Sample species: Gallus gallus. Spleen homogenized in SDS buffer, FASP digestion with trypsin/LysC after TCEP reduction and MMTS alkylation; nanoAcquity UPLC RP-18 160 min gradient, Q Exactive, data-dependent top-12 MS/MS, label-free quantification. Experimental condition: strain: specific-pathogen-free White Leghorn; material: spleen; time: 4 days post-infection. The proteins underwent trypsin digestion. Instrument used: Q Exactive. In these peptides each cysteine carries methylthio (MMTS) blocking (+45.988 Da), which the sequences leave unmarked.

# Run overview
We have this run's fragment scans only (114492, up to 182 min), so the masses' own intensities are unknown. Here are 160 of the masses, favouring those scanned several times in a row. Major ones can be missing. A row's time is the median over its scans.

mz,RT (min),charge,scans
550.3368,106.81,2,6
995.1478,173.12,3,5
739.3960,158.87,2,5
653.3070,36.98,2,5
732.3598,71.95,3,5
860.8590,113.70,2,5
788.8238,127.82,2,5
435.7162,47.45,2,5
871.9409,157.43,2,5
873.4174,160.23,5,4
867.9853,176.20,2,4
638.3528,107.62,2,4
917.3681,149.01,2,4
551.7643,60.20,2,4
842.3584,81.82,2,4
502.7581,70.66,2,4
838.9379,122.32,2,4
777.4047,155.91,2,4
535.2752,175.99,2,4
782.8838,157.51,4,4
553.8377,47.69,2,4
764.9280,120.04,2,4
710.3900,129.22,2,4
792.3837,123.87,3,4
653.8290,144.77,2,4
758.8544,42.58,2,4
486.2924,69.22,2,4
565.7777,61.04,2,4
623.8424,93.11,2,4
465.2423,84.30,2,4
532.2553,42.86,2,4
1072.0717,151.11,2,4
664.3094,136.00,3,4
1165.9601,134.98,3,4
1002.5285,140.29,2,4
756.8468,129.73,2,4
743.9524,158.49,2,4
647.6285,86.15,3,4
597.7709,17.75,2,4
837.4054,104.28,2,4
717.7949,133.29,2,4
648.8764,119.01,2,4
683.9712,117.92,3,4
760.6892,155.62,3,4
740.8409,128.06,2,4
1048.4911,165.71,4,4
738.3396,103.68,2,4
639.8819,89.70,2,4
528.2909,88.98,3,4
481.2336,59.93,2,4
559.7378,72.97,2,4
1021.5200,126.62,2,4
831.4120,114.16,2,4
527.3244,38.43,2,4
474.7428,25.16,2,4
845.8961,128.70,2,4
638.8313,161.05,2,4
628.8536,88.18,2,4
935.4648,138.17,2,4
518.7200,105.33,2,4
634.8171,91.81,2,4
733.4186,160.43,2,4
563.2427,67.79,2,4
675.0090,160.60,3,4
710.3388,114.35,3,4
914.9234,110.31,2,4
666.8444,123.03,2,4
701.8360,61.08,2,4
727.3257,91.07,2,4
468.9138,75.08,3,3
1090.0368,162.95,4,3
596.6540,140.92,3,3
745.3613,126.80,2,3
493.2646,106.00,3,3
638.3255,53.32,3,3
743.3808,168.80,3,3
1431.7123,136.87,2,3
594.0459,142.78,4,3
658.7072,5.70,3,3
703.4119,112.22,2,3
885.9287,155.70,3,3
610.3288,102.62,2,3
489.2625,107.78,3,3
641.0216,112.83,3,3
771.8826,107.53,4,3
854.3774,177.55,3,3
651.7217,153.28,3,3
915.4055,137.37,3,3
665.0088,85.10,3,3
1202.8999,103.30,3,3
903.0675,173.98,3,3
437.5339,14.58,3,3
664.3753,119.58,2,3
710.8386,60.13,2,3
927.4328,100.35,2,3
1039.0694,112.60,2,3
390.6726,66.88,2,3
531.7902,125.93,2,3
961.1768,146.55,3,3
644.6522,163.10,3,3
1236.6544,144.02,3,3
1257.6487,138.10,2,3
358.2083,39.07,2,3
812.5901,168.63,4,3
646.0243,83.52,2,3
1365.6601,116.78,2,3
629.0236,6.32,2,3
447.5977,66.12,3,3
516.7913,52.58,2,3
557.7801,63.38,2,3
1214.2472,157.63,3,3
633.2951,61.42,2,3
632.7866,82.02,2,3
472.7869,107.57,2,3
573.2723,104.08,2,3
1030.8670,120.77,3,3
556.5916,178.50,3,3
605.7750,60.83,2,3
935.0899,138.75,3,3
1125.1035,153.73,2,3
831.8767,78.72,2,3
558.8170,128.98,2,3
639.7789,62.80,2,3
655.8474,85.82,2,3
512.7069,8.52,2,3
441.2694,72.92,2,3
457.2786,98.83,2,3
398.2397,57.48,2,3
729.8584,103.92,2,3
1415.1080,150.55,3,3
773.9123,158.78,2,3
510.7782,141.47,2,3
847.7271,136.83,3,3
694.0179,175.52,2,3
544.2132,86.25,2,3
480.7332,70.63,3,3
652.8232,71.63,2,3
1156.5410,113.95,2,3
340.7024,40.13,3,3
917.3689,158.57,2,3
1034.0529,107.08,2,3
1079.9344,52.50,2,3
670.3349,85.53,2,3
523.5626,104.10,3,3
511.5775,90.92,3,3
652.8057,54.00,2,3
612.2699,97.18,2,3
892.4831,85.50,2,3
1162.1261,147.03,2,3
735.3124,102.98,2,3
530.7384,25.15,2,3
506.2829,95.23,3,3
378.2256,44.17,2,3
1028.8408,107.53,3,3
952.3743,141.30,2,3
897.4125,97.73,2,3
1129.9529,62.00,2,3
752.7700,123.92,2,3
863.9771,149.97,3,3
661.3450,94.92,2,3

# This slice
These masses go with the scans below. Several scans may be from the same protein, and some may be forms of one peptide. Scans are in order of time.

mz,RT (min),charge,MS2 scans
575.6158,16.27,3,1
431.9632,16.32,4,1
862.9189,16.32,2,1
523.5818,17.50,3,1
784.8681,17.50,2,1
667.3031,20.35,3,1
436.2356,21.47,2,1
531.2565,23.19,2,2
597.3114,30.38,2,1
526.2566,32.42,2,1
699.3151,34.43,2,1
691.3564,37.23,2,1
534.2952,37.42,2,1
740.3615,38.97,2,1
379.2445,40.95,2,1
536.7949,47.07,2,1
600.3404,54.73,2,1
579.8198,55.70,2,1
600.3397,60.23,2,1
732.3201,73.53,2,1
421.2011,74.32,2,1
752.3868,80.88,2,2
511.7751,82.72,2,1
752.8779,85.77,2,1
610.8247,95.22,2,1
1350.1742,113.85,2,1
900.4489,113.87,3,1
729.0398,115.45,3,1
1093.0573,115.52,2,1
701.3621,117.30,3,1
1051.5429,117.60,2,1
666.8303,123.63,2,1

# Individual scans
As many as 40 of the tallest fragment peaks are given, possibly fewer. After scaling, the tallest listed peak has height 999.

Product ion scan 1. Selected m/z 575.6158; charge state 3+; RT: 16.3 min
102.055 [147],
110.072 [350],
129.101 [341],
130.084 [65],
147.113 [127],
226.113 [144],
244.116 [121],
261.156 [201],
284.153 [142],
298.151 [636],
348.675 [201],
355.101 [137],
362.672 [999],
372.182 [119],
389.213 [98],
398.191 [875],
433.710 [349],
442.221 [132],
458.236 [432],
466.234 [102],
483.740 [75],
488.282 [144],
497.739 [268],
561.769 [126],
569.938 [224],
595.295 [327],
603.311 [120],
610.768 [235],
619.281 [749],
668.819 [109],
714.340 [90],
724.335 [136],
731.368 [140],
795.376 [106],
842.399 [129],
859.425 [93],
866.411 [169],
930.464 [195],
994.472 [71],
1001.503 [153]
First choice: RTAEHEAAQQDVQNK, probability 0.99
Protein: Kinectin (KTN1, Q90631)
Identified fragments: 147.11 y1, 261.16 y2, 389.21 y3, 488.28 y4, 603.31 y5, 731.37 y6, 859.43 y7, 930.46 y8, 1001.50 y9, 458.24 b4, 595.30 b5, 298.15 b5++, 724.34 b6, 362.67 b6++, 795.38 b7, 398.19 b7++, 866.41 b8, 433.71 b8++, 994.47 b9, 497.74 b9++, 561.77 b10++, 619.28 b11++, 668.82 b12++, 129.10 y1-H2O, 130.08 y1-NH3, 714.34 y6-NH3, 842.40 y7-NH3, 610.77 b11-NH3++, 569.94 precursor-NH3+++, 102.06 imm E, 110.07 imm H

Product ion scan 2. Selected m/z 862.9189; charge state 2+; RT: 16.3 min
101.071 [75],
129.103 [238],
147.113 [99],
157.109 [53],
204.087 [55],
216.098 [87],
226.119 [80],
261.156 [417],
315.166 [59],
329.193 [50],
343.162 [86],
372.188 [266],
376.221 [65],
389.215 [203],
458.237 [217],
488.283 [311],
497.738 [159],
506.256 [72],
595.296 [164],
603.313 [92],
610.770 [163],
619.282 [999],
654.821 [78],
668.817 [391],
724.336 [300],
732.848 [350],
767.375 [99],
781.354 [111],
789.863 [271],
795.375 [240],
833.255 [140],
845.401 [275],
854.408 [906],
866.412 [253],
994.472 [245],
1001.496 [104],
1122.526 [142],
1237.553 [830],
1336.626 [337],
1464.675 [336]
Same neutral mass as scan 1, at another charge and at about the same time. Shared peaks include scan 1's b11++, b12++, y1, y2, y3, y4, y5 and y9.
First choice: RTAEHEAAQQDVQNK, probability 0.99
Protein: Kinectin (KTN1, Q90631)
Identified fragments: 147.11 y1, 261.16 y2, 389.22 y3, 488.28 y4, 603.31 y5, 1001.50 y9, 329.19 b3, 458.24 b4, 595.30 b5, 724.34 b6, 795.38 b7, 866.41 b8, 994.47 b9, 497.74 b9++, 1122.53 b10, 1237.55 b11, 619.28 b11++, 1336.63 b12, 668.82 b12++, 1464.68 b13, 732.85 b13++, 789.86 b14++, 129.10 y1-H2O, 372.19 y3-NH3, 610.77 b11-NH3++, 781.35 b14-NH3++, 767.38 a7, 854.41 precursor-NH3++, 343.16 internal-QDV, 101.07 imm Q

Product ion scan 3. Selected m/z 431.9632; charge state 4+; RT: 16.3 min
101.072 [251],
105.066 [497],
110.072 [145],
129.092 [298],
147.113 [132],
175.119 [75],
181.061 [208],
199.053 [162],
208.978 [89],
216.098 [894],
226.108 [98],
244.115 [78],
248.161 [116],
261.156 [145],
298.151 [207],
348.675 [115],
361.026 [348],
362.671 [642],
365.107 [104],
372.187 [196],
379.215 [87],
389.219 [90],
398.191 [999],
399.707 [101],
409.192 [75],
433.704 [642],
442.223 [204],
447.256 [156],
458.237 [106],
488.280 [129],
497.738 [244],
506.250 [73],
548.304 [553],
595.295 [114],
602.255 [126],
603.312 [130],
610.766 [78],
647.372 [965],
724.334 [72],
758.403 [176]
Same neutral mass as scan 2, at another charge and at about the same time. Recurring here: scan 2's b5, b6, b9++, y1, y2, y3, y4 and y5.
First choice: RTAEHEAAQQDVQNK, probability 0.99
Protein: Kinectin (KTN1, Q90631)
Identified fragments: 147.11 y1, 261.16 y2, 389.22 y3, 488.28 y4, 603.31 y5, 458.24 b4, 595.30 b5, 298.15 b5++, 724.33 b6, 362.67 b6++, 398.19 b7++, 433.70 b8++, 497.74 b9++, 372.19 y3-NH3, 610.77 b11-NH3++, 101.07 imm Q, 110.07 imm H

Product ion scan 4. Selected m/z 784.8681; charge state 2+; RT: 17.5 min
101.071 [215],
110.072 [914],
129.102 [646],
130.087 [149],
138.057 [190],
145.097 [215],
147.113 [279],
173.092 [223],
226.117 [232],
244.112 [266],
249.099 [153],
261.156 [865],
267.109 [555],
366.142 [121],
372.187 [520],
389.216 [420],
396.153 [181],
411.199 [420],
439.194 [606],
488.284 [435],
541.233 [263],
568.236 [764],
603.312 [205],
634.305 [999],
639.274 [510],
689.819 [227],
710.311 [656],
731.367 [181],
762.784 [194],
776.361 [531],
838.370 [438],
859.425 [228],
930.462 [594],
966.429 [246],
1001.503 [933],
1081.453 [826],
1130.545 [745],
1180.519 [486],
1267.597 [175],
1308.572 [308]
Compared with scan 2, the neutral mass is about 156.10 Da lighter. The peaks in common include scan 2's y1, y2, y3, y4, y5 and y9. Moved by the same mass: that scan's b3 to 173.09 (b2 here), b5 to 439.19 (b4 here), b6 to 568.24 (b5 here), b7 to 639.27 (b6 here), b8 to 710.31 (b7 here).
First choice: TAEHEAAQQDVQNK, probability 0.99
Protein: Kinectin (KTN1, Q90631)
Identified fragments: 147.11 y1, 261.16 y2, 389.22 y3, 488.28 y4, 603.31 y5, 731.37 y6, 859.43 y7, 930.46 y8, 1001.50 y9, 1130.55 y10, 1267.60 y11, 634.31 y11++, 173.09 b2, 439.19 b4, 568.24 b5, 639.27 b6, 710.31 b7, 838.37 b8, 966.43 b9, 1081.45 b10, 541.23 b10++, 1180.52 b11, 1308.57 b12, 129.10 y1-H2O, 130.09 y1-NH3, 372.19 y3-NH3, 689.82 y12-H2O++, 145.10 a2, 411.20 a4, 776.36 precursor-NH3++, 249.10 internal-EH-H2O, 267.11 internal-EH, 396.15 internal-EHE, 101.07 imm Q, 110.07 imm H

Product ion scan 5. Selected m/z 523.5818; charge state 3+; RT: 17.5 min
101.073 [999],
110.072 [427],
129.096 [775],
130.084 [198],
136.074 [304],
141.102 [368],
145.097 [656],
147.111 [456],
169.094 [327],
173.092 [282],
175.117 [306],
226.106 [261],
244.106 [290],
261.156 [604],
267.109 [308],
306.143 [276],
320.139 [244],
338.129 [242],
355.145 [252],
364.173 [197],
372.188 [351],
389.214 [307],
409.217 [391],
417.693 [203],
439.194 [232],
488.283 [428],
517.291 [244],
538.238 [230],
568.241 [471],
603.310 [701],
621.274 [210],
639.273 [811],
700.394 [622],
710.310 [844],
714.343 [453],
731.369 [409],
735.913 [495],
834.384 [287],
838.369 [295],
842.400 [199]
The same neutral mass as scan 4, in a different charge state and at about the same time. Recurring here: that scan's b7, b8, y1, y2, y3, y4, y5 and y6.
First choice: TAEHEAAQQDVQNK, probability 0.99
Protein: Kinectin (KTN1, Q90631)
Identified fragments: 147.11 y1, 261.16 y2, 389.21 y3, 488.28 y4, 603.31 y5, 731.37 y6, 173.09 b2, 439.19 b4, 568.24 b5, 639.27 b6, 320.14 b6++, 710.31 b7, 838.37 b8, 130.08 y1-NH3, 372.19 y3-NH3, 714.34 y6-NH3, 842.40 y7-NH3, 145.10 a2, 267.11 internal-EH, 110.07 imm H

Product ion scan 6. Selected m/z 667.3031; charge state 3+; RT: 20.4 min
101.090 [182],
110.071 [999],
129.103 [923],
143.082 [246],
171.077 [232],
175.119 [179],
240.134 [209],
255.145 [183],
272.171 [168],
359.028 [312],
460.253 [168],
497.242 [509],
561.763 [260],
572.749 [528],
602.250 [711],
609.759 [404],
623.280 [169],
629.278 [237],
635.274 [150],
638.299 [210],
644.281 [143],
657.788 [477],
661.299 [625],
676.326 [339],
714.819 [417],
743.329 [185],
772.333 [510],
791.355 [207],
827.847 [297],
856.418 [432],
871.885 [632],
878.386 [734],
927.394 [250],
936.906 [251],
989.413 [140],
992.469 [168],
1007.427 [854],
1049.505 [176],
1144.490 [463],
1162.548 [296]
First choice: KEAQN(deam)GNIHESDSESTPR, probability 0.95
Protein: Kinectin (KTN1, Q90631)
Identified fragments: 175.12 y1, 272.17 y2, 460.25 y4, 676.33 y6, 791.36 y7, 878.39 y8, 1007.43 y9, 1144.49 y10, 572.75 y10++, 714.82 y13++, 772.33 y14++, 871.89 y16++, 743.33 b7, 856.42 b8, 497.24 b9++, 561.76 b10++, 255.15 y2-NH3, 989.41 y9-H2O, 827.85 y15-NH3++, 927.39 y17-H2O++, 240.13 b2-H2O, 661.30 precursor-H2O+++, 110.07 imm H

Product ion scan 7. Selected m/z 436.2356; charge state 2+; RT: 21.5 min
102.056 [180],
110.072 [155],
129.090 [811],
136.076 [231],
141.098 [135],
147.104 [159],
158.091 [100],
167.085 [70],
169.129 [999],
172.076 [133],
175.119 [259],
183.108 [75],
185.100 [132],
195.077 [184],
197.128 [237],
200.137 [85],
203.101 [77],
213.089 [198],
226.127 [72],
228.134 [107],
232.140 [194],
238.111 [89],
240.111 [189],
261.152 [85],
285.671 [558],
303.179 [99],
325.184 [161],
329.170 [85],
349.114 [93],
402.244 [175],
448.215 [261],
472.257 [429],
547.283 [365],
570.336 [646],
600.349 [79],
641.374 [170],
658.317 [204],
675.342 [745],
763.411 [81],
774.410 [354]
First choice: PVQVSEGR, probability 0.99
Protein: Gelsolin (GSN, O93510)
Identified fragments: 175.12 y1, 232.14 y2, 448.22 y4, 547.28 y5, 675.34 y6, 774.41 y7, 197.13 b2, 325.18 b3, 158.09 y1-NH3, 658.32 y6-NH3, 329.17 y6-H2O++, 102.06 imm E

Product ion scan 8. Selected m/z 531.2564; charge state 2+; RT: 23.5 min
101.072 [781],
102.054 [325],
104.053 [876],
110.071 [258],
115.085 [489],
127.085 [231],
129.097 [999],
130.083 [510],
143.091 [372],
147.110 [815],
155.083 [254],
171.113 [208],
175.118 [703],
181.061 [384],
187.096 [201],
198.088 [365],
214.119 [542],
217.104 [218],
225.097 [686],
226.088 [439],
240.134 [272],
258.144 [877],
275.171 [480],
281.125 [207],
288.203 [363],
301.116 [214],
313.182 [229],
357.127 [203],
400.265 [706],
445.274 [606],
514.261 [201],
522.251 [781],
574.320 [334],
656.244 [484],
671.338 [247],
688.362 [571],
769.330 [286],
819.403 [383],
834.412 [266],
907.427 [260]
First choice: QNMNEGIQK, probability 0.99
Protein: Kinectin (KTN1, Q90631)
Identified fragments: 147.11 y1, 275.17 y2, 445.27 y4, 574.32 y5, 688.36 y6, 819.40 y7, 258.14 y2-NH3, 671.34 y6-NH3, 225.10 b2-H2O, 357.13 b3-NH3, 656.24 b6-H2O, 769.33 b7-H2O, 101.07 a1, 522.25 precursor-H2O++, 171.11 internal-GI, 301.12 internal-NEG, 102.05 imm E, 104.05 imm M

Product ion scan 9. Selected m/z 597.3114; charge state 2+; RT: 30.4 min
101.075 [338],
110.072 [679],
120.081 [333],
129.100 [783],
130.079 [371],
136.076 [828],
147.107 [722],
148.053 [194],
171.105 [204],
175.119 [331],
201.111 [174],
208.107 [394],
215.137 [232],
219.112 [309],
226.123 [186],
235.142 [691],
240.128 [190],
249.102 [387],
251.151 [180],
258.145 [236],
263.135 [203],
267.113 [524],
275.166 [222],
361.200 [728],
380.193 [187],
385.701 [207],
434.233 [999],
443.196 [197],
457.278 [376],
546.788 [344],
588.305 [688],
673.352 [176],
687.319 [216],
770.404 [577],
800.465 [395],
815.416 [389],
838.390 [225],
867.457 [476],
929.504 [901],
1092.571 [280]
First choice: QPTPPSEPAAAK, probability 0.90
Protein: Kinectin (KTN1, Q90631)
Identified fragments: 457.28 y5, 673.35 y7, 770.40 y8, 385.70 y8++, 867.46 y9, 434.23 y9++, 208.11 b2-H2O, 588.31 precursor-H2O++

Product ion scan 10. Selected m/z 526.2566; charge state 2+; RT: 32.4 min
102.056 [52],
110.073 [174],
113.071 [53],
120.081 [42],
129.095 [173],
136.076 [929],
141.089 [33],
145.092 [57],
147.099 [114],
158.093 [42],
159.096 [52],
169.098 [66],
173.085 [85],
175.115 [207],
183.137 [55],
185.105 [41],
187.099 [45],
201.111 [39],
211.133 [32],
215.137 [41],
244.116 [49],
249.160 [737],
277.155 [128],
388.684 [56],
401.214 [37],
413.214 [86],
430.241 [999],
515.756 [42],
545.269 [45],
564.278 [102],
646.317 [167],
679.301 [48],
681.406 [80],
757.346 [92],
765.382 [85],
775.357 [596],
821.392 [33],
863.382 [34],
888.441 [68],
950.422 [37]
First choice: YIETDPASR, probability 0.99
Protein: Gelsolin (GSN, O93510)
Identified fragments: 430.24 y4, 545.27 y5, 646.32 y6, 775.36 y7, 888.44 y8, 277.16 b2, 158.09 y1-NH3, 413.21 y4-NH3, 757.35 y7-H2O, 249.16 a2, 169.10 internal-PA, 102.06 imm E, 136.08 imm Y

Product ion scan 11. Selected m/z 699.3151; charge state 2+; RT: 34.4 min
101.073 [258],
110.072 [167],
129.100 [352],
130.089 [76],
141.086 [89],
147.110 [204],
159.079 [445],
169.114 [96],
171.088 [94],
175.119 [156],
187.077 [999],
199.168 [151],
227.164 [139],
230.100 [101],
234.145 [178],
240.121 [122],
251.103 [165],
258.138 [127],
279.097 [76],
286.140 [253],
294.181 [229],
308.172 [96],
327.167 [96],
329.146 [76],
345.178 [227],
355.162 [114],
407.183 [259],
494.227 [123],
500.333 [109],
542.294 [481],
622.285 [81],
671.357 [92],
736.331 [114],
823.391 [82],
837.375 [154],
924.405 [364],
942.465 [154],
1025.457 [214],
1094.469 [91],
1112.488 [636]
First choice: DAVSTSTNQMESK, probability 0.99
Protein: Kinectin (KTN1, Q90631)
Identified fragments: 147.11 y1, 234.15 y2, 494.23 y4, 622.29 y5, 736.33 y6, 837.38 y7, 924.41 y8, 1025.46 y9, 1112.49 y10, 286.14 b3, 345.18 y3-H2O, 1094.47 y10-H2O, 355.16 b4-H2O, 159.08 a2

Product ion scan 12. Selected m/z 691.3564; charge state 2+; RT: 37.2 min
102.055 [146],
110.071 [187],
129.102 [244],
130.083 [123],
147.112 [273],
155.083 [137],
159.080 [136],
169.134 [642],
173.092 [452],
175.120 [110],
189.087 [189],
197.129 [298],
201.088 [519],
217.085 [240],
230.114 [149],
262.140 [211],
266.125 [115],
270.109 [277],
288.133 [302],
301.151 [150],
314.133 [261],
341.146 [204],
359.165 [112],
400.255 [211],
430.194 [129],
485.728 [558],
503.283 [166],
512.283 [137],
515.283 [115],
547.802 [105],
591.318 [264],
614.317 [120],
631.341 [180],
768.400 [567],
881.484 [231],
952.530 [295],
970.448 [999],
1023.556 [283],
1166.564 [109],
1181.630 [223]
First choice: AESAAAIHQLQDK, probability 0.99
Protein: Kinectin (KTN1, Q90631)
Identified fragments: 147.11 y1, 262.14 y2, 503.28 y4, 631.34 y5, 768.40 y6, 881.48 y7, 952.53 y8, 1023.56 y9, 512.28 y9++, 547.80 y10++, 1181.63 y11, 591.32 y11++, 201.09 b2, 430.19 b5, 614.32 b7, 129.10 y1-H2O, 270.11 b3-H2O, 341.15 b4-H2O, 173.09 a2, 230.11 internal-SAA, 266.13 internal-HQ, 301.15 internal-SAAA, 102.06 imm E, 110.07 imm H

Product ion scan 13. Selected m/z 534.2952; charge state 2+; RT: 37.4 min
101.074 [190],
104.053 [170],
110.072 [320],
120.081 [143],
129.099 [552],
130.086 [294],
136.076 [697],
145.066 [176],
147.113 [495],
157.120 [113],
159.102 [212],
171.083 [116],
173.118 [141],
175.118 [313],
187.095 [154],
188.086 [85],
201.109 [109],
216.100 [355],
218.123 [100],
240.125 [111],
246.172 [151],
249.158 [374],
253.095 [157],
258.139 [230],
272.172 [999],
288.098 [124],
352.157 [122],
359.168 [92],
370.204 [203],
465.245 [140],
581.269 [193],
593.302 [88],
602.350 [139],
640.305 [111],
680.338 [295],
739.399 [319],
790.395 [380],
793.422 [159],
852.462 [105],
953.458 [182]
First choice: SGAIHDVLQK, probability 0.99
Protein: Kinectin (KTN1, Q90631)
Identified fragments: 147.11 y1, 602.35 y5, 370.20 y6++, 216.10 b3, 581.27 b6, 680.34 b7, 793.42 b8, 130.09 y1-NH3, 465.25 internal-IHDV, 110.07 imm H

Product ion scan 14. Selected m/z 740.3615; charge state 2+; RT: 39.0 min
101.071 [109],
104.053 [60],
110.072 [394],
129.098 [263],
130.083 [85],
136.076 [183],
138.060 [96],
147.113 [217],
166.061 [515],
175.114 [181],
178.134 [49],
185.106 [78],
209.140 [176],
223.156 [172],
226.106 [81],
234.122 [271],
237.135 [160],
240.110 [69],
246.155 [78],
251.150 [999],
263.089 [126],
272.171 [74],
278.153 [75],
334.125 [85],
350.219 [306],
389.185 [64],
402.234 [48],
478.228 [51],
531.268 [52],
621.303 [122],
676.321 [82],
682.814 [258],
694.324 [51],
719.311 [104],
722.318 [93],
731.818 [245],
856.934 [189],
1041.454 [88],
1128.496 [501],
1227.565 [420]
First choice: IHVSYQESQQMK picked at isotope +2, probability 0.99
Protein: Kinectin (KTN1, Q90631)
Identified fragments: 147.11 y1, 278.15 y2, 621.30 y5, 1041.45 y8, 1128.50 y9, 1227.57 y10, 682.81 y11++, 251.15 b2, 350.22 b3, 389.19 y3-NH3, 223.16 a2, 209.14 internal-HV-CO, 237.14 internal-HV, 478.23 internal-VSYQ, 101.07 imm Q, 104.05 imm M, 110.07 imm H, 136.08 imm Y

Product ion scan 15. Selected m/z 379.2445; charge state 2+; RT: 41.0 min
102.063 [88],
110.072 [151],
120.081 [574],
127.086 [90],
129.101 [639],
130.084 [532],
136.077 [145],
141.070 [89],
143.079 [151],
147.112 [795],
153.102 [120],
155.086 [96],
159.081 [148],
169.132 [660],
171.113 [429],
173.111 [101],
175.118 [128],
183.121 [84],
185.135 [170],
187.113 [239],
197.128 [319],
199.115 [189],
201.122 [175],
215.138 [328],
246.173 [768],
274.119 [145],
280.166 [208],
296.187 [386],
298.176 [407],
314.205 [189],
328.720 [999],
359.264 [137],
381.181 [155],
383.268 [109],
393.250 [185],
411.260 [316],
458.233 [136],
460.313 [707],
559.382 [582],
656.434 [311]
First choice: TPVTLVK, probability 0.98
Protein: Gelsolin (GSN, O93510)
Identified fragments: 147.11 y1, 359.26 y3, 460.31 y4, 559.38 y5, 656.43 y6, 328.72 y6++, 298.18 b3, 129.10 y1-H2O, 130.08 y1-NH3, 280.17 b3-H2O, 171.11 a2, 169.13 internal-PV-CO, 197.13 internal-PV, 201.12 internal-VT, 215.14 internal-TL, 314.21 internal-VTL, 411.26 internal-PVTL

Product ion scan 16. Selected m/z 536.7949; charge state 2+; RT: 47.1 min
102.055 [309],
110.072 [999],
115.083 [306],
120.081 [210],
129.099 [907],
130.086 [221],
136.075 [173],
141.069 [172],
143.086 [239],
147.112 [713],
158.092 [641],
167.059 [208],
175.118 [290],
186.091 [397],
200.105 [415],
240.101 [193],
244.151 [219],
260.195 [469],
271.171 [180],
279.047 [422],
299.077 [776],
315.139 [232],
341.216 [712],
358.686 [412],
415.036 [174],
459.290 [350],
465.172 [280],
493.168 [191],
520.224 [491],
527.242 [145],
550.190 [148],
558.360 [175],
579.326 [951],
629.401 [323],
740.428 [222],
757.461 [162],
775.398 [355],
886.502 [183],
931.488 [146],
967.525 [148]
First choice: NAEQAVAQLK picked at isotope +1, probability 0.99
Protein: Kinectin (KTN1, Q90631)
Identified fragments: 147.11 y1, 260.20 y2, 459.29 y4, 558.36 y5, 629.40 y6, 757.46 y7, 886.50 y8, 186.09 b2, 130.09 y1-NH3, 271.17 y5-NH3++, 740.43 y7-NH3, 158.09 a2, 102.06 imm E

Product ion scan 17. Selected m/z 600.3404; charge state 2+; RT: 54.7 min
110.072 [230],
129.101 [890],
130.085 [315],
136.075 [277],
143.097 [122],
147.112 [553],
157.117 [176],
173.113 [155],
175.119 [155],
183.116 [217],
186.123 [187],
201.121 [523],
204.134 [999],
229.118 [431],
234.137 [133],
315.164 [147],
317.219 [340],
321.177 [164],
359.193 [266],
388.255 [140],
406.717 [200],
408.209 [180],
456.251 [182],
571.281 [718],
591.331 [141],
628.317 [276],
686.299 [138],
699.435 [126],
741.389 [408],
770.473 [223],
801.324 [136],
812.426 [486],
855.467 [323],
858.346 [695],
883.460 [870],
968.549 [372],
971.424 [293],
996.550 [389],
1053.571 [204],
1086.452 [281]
First choice: KNAEQAVAQLK, probability 0.90
Protein: Kinectin (KTN1, Q90631)
Identified fragments: 147.11 y1, 388.26 y3, 571.28 b5, 741.39 b7, 812.43 b8, 406.72 b8++, 1053.57 b10, 129.10 y1-H2O, 130.09 y1-NH3, 591.33 precursor-H2O++
Probably co-isolated: LDLGDDYSSSK, charge 2, m/z 600.27; its peaks: 229.12 b2, 321.18 y3, 408.21 y4, 686.30 y6, 801.32 y7, 858.35 y8, 971.42 y9, 1086.45 y10

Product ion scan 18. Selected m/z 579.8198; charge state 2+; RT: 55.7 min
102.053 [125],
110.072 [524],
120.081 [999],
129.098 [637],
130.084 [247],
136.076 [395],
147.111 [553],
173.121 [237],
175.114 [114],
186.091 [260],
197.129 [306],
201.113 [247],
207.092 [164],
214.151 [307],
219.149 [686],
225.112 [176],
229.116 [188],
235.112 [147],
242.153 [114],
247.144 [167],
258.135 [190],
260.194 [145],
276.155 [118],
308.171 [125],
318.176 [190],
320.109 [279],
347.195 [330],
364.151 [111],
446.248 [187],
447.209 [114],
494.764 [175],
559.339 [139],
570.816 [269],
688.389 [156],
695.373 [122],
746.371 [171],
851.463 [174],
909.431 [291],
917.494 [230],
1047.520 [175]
First choice: QLTQELVAEK, probability 0.99
Protein: Kinectin (KTN1, Q90631)
Identified fragments: 147.11 y1, 276.16 y2, 347.20 y3, 559.34 y5, 688.39 y6, 917.49 y8, 242.15 b2, 130.08 y1-NH3, 695.37 b6-H2O, 570.82 precursor-H2O++

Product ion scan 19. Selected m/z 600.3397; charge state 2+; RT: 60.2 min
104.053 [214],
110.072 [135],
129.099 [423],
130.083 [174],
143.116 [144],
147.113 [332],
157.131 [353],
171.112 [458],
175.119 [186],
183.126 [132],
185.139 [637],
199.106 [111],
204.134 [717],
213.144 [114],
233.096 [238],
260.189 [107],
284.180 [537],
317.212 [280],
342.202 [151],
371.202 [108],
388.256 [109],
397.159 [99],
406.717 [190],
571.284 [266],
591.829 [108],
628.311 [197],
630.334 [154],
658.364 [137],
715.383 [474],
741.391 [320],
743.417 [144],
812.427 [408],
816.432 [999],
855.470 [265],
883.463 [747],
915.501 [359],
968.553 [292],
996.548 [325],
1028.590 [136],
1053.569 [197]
The same precursor as scan 17, but 6 min later. The peaks in common include scan 17's b5, b7, b8, b8++, b10, y1 and y3.
First choice: KNAEQAVAQLK, probability 0.90
Protein: Kinectin (KTN1, Q90631)
Identified fragments: 147.11 y1, 388.26 y3, 571.28 b5, 741.39 b7, 371.20 b7++, 812.43 b8, 406.72 b8++, 1053.57 b10, 591.83 precursor-NH3++

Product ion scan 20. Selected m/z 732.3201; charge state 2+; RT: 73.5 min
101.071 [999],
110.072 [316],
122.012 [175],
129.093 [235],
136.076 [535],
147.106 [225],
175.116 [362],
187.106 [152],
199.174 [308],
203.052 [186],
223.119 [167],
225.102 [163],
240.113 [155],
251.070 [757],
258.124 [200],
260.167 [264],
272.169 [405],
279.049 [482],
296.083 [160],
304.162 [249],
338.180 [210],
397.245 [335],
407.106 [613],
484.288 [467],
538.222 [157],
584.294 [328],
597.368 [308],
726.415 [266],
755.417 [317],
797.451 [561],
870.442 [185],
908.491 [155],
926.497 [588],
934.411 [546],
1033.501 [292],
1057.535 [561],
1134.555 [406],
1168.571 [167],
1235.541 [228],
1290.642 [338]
First choice: CEQMEAEISHLK, probability 0.99
Protein: Kinectin (KTN1, Q90631)
Identified fragments: 484.29 y4, 597.37 y5, 726.42 y6, 797.45 y7, 926.50 y8, 1057.54 y9, 279.05 b2, 407.11 b3, 908.49 y8-H2O, 1168.57 y10-NH3, 584.29 y10-H2O++, 338.18 internal-ISH, 101.07 imm Q, 110.07 imm H

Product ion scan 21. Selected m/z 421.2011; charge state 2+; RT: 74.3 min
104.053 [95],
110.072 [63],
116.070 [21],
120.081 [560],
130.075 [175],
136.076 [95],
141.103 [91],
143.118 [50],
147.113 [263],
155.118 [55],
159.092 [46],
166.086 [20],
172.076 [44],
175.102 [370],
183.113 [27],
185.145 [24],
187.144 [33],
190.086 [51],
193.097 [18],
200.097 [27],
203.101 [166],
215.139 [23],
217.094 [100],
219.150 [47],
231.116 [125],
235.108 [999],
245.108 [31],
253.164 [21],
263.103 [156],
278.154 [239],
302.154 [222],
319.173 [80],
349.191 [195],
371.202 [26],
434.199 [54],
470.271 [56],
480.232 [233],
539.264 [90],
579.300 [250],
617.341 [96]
First choice: DFVMAMK, probability 0.99
Protein: Kinectin (KTN1, Q90631)
Identified fragments: 147.11 y1, 278.15 y2, 349.19 y3, 480.23 y4, 579.30 y5, 263.10 b2, 235.11 a2, 231.12 internal-VM, 302.15 internal-VMA, 104.05 imm M, 120.08 imm F

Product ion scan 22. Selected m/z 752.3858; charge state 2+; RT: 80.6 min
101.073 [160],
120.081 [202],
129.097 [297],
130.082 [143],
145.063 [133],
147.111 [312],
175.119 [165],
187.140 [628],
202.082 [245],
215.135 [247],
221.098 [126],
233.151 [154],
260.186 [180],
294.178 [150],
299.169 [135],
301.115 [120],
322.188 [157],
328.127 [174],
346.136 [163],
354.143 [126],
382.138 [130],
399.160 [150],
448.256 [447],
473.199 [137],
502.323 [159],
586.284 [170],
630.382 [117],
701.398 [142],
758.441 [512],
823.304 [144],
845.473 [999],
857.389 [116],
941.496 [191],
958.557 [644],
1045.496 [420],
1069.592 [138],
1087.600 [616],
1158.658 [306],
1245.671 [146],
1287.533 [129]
First choice: GSNSAELSGAQELLK, probability 0.99
Protein: Gelsolin (GSN, O93510)
Identified fragments: 147.11 y1, 502.32 y4, 630.38 y5, 758.44 y7, 845.47 y8, 958.56 y9, 1087.60 y10, 1245.67 y12, 145.06 b2, 346.14 b4, 1069.59 y10-H2O, 328.13 b4-H2O, 399.16 b5-H2O, 202.08 internal-SN

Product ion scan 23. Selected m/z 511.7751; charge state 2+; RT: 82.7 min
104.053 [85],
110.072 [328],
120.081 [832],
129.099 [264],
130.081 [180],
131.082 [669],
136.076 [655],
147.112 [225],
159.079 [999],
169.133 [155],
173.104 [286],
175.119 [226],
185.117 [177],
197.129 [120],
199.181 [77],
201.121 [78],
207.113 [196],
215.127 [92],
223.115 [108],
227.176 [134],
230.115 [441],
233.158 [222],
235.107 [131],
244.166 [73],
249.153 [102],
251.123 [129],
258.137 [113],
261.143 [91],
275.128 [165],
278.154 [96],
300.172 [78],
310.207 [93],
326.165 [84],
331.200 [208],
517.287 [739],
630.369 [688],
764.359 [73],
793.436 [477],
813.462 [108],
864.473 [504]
First choice: SAAYLWVGR, probability 0.99
Protein: Gelsolin (GSN, O93510)
Identified fragments: 175.12 y1, 517.29 y4, 630.37 y5, 793.44 y6, 864.47 y7, 159.08 b2, 230.12 b3, 131.08 a2, 207.11 internal-AY-CO, 235.11 internal-AY, 300.17 internal-LW, 136.08 imm Y

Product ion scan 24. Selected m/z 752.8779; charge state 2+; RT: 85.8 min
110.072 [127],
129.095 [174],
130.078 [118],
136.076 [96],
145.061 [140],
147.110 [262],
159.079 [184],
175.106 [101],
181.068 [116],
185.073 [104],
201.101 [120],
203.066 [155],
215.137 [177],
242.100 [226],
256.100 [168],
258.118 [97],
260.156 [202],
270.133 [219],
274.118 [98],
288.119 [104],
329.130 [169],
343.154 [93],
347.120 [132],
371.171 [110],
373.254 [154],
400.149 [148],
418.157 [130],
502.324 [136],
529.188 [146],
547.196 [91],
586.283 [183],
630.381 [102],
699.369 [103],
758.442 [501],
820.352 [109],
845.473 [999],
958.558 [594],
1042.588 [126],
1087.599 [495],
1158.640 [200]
Relative to scan 22, this peptide measures about 0.98 Da heavier. Shared peaks include that scan's b2, y4, y5, y7, y8, y9 and y10. Moved by the same mass: that scan's b4 to 347.12.
First choice: GSN(deam)SAELSGAQELLK, probability 0.98
Protein: Gelsolin (GSN, O93510)
Identified fragments: 502.32 y4, 630.38 y5, 758.44 y7, 845.47 y8, 958.56 y9, 1087.60 y10, 1158.64 y11, 145.06 b2, 347.12 b4, 418.16 b5, 547.20 b6, 400.15 b5-H2O, 529.19 b6-H2O, 203.07 internal-SN(deam), 288.12 internal-SAE

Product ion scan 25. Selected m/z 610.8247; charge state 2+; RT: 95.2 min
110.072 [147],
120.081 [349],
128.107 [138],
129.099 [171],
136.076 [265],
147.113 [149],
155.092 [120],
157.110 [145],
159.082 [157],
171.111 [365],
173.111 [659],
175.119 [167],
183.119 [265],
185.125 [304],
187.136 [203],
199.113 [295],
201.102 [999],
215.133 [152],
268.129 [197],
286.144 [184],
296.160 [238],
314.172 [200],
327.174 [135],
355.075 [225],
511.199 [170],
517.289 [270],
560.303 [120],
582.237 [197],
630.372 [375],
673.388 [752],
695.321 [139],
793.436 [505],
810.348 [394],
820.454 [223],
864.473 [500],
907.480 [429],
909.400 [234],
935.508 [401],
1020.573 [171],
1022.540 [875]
Relative to scan 23, this peptide measures about 198.10 Da heavier. The peaks in common include that scan's y1, y4, y5, y6 and y7.
First choice: TPSAAYLWVGR, probability 0.99
Protein: Gelsolin (GSN, O93510)
Identified fragments: 175.12 y1, 517.29 y4, 630.37 y5, 793.44 y6, 864.47 y7, 935.51 y8, 1022.54 y9, 560.30 y10++, 157.11 y1-H2O, 268.13 b3-H2O, 171.11 a2, 136.08 imm Y
Probably co-isolated: AEIVDIASQCK, charge 2, m/z 611.79; its peaks: 147.11 y1, 314.17 b3, 511.20 y4, 582.24 y5, 695.32 y6, 810.35 y7

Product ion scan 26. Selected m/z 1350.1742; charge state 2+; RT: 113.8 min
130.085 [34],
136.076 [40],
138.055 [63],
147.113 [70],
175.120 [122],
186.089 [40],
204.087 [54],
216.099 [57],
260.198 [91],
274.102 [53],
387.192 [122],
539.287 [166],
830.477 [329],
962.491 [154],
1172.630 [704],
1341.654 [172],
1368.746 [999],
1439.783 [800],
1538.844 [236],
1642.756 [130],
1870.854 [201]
First choice: LSDALGTDEEQ(deam)VAPVPLSATEASAGIR picked at isotope +1, probability 0.70 / LSDALGTDEEQVAPVPLSATEASAGIR picked at isotope +2, probability 0.20
Protein: Kinectin (KTN1, Q90631)
Identified fragments (best match): 175.12 y1, 962.49 y10, 1172.63 y12, 1368.75 y14, 1439.78 y15, 1538.84 y16, 387.19 b4, 539.29 b6-H2O, 216.10 internal-SAG, 274.10 internal-SDA

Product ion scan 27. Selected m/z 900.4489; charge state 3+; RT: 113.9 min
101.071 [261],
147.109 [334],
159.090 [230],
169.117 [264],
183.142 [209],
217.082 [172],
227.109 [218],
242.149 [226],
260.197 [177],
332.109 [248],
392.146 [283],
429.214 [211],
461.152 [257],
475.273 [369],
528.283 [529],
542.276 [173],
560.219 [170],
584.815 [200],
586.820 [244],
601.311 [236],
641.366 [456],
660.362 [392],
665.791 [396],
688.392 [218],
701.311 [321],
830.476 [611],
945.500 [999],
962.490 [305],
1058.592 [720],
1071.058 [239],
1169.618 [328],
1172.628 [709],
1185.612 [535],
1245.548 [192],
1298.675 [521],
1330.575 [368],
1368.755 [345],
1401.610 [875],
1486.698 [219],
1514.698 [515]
First choice: LSDALGTDEEQ(deam)VAPVPLSATEASAGIR picked at isotope +1, probability 0.35 / LSDALGTDEEQVAPVPLSATEASAGIR picked at isotope +2, probability 0.15
Protein: Kinectin (KTN1, Q90631), if the peptide is right
Identified fragments (best match): 962.49 y10, 1172.63 y12, 586.82 y12++, 1368.76 y14, 1330.58 b13

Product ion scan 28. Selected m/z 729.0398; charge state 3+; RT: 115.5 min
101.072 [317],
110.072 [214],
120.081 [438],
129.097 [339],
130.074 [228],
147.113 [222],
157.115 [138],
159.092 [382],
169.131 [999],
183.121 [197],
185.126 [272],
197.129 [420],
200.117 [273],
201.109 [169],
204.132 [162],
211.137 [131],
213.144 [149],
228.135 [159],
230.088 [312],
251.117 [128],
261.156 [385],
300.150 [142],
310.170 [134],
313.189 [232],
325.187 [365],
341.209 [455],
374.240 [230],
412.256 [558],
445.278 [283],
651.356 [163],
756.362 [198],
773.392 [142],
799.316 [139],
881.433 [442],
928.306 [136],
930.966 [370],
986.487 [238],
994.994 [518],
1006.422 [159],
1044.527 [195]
First choice: PVQVSEGREPDNFWVALGGK, probability 0.99
Protein: Gelsolin (GSN, O93510)
Identified fragments: 147.11 y1, 204.13 y2, 261.16 y3, 374.24 y4, 445.28 y5, 773.39 y14++, 881.43 y16++, 930.97 y17++, 994.99 y18++, 1044.53 y19++, 197.13 b2, 325.19 b3, 986.49 y18-NH3++, 169.13 a2, 228.14 internal-VQ, 101.07 imm Q, 120.08 imm F, 159.09 imm W

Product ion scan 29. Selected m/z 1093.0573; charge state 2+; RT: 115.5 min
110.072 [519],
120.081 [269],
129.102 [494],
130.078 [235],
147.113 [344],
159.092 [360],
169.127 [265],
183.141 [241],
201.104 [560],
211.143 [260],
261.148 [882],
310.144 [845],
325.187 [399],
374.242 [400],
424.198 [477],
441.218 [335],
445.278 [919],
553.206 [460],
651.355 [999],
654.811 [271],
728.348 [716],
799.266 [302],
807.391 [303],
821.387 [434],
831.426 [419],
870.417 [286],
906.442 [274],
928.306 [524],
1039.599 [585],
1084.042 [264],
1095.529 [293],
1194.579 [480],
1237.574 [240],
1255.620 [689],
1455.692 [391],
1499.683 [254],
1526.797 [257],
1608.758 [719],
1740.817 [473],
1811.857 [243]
Same neutral mass as scan 28, at another charge and at about the same time. The peaks in common include that scan's b3, y1, y4 and y5.
First choice: PVQVSEGREPDNFWVALGGK, probability 0.90
Protein: Gelsolin (GSN, O93510)
Identified fragments: 147.11 y1, 374.24 y4, 445.28 y5, 325.19 b3, 1194.58 b11, 654.81 b12++, 1455.69 b13, 728.35 b13++, 821.39 b14++, 1740.82 b15, 1811.86 b16, 906.44 b16++, 129.10 y1-H2O, 1084.04 precursor-H2O++, 120.08 imm F, 159.09 imm W

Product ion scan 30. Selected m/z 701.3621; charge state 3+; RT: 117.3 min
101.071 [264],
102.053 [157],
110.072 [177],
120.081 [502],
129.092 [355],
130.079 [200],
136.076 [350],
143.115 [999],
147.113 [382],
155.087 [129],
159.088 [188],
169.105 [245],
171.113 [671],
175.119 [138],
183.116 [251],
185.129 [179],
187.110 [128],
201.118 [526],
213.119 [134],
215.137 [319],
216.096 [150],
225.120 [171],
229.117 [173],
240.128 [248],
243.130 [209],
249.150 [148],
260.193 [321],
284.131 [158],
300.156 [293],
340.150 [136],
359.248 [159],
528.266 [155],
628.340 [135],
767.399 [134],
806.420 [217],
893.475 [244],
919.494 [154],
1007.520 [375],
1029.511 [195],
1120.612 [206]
First choice: AVELDPAASQLNSNDAFVLK, probability 0.90
Protein: Gelsolin (GSN, O93510)
Identified fragments: 147.11 y1, 260.19 y2, 893.48 y8, 1007.52 y9, 1120.61 y10, 171.11 b2, 300.16 b3, 528.27 b5, 767.40 b8, 101.07 imm Q, 120.08 imm F

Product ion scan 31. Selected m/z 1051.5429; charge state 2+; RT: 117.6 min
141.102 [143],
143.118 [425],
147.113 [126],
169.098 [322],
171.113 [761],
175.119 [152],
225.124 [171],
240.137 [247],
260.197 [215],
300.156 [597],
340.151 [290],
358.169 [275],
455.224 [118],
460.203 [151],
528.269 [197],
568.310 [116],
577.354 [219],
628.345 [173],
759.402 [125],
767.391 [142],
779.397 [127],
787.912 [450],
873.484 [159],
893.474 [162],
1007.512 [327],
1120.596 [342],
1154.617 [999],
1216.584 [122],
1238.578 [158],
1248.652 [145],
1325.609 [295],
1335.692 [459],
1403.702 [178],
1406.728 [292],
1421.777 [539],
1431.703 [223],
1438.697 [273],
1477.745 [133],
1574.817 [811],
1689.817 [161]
The same neutral mass as scan 30, in a different charge state and at about the same time. Recurring here: that scan's b3, b5, b8, y1, y2, y8, y9 and y10.
First choice: AVELDPAASQLNSNDAFVLK, probability 0.99
Protein: Gelsolin (GSN, O93510)
Identified fragments: 147.11 y1, 260.20 y2, 893.47 y8, 1007.51 y9, 1120.60 y10, 1248.65 y11, 1335.69 y12, 1406.73 y13, 1574.82 y15, 787.91 y15++, 171.11 b2, 300.16 b3, 528.27 b5, 767.39 b8, 779.40 y15-NH3++, 143.12 a2, 141.10 internal-PA-CO, 169.10 internal-PA, 455.22 internal-PAASQ, 568.31 internal-PAASQL

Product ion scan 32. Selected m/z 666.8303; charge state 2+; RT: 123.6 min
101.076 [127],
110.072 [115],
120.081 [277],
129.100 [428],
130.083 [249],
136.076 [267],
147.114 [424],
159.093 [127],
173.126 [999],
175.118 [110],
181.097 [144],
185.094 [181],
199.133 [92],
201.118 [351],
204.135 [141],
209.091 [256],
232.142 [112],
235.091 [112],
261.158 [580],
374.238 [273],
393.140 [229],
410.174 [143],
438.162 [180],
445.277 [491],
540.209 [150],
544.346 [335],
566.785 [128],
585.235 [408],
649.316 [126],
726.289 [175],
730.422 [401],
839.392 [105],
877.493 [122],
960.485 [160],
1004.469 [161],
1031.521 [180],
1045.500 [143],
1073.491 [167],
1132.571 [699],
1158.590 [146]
Against scan 28, this peptide measures about 852.45 Da lighter. The peaks in common include that scan's y1, y2, y3, y4 and y5.
First choice: EPDNFWVALGGK, probability 0.99
Protein: Gelsolin (GSN, O93510)
Identified fragments: 147.11 y1, 204.14 y2, 261.16 y3, 374.24 y4, 445.28 y5, 544.35 y6, 730.42 y7, 877.49 y8, 209.09 b2-H2O, 438.16 b4-H2O, 585.24 b5-H2O, 120.08 imm F, 159.09 imm W

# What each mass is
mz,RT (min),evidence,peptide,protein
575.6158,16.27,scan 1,RTAEHEAAQQDVQNK,KTN1
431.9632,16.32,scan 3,RTAEHEAAQQDVQNK,KTN1
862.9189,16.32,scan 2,RTAEHEAAQQDVQNK,KTN1
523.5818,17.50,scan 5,TAEHEAAQQDVQNK,KTN1
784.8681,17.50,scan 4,TAEHEAAQQDVQNK,KTN1
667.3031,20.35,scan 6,KEAQN(deam)GNIHESDSESTPR,KTN1
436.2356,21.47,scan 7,PVQVSEGR,GSN
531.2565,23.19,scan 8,QNMNEGIQK,KTN1
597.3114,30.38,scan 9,QPTPPSEPAAAK,KTN1
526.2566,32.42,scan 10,YIETDPASR,GSN
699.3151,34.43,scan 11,DAVSTSTNQMESK,KTN1
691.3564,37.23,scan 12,AESAAAIHQLQDK,KTN1
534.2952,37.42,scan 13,SGAIHDVLQK,KTN1
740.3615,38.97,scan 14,IHVSYQESQQMK picked at isotope +2,KTN1
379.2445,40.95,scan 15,TPVTLVK,GSN
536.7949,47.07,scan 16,NAEQAVAQLK picked at isotope +1,KTN1
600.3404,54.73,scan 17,KNAEQAVAQLK,KTN1
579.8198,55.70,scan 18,QLTQELVAEK,KTN1
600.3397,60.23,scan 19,KNAEQAVAQLK,KTN1
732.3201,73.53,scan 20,CEQMEAEISHLK,KTN1
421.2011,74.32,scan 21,DFVMAMK,KTN1
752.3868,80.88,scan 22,GSNSAELSGAQELLK,GSN
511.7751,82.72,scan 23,SAAYLWVGR,GSN
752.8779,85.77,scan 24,GSN(deam)SAELSGAQELLK,GSN
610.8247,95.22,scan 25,TPSAAYLWVGR,GSN
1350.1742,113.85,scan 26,LSDALGTDEEQ(deam)VAPVPLSATEASAGIR picked at isotope +1 (uncertain),KTN1
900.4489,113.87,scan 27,LSDALGTDEEQ(deam)VAPVPLSATEASAGIR picked at isotope +1 (only a guess),"KTN1, if the peptide is right"
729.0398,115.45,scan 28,PVQVSEGREPDNFWVALGGK,GSN
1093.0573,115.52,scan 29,PVQVSEGREPDNFWVALGGK,GSN
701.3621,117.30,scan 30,AVELDPAASQLNSNDAFVLK,GSN
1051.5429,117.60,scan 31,AVELDPAASQLNSNDAFVLK,GSN
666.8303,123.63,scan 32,EPDNFWVALGGK,GSN

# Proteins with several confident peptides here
- Scans 1, 2, 3, 4, 5, 6, 8, 9, 11, 12, 13, 14, 16, 17, 18, 19, 20, 21 and 26: 15 peptides of Kinectin (KTN1, Q90631). These scans cover residues 65-82, 86-112, 151-162, 251-259, 280-286, 306-315, 319-331, 351-360, 388-399, 406-417, 425-437, 471-481 and 501-515 of its 1364 residues. Scan 27 may belong here too.
- Scans 7, 10, 15, 22, 23, 24, 25, 28, 29, 30, 31 and 32: 9 peptides of Gelsolin (GSN, O93510). These scans cover residues 574-619, 625-644, 726-734 and 738-744 of its 778 residues.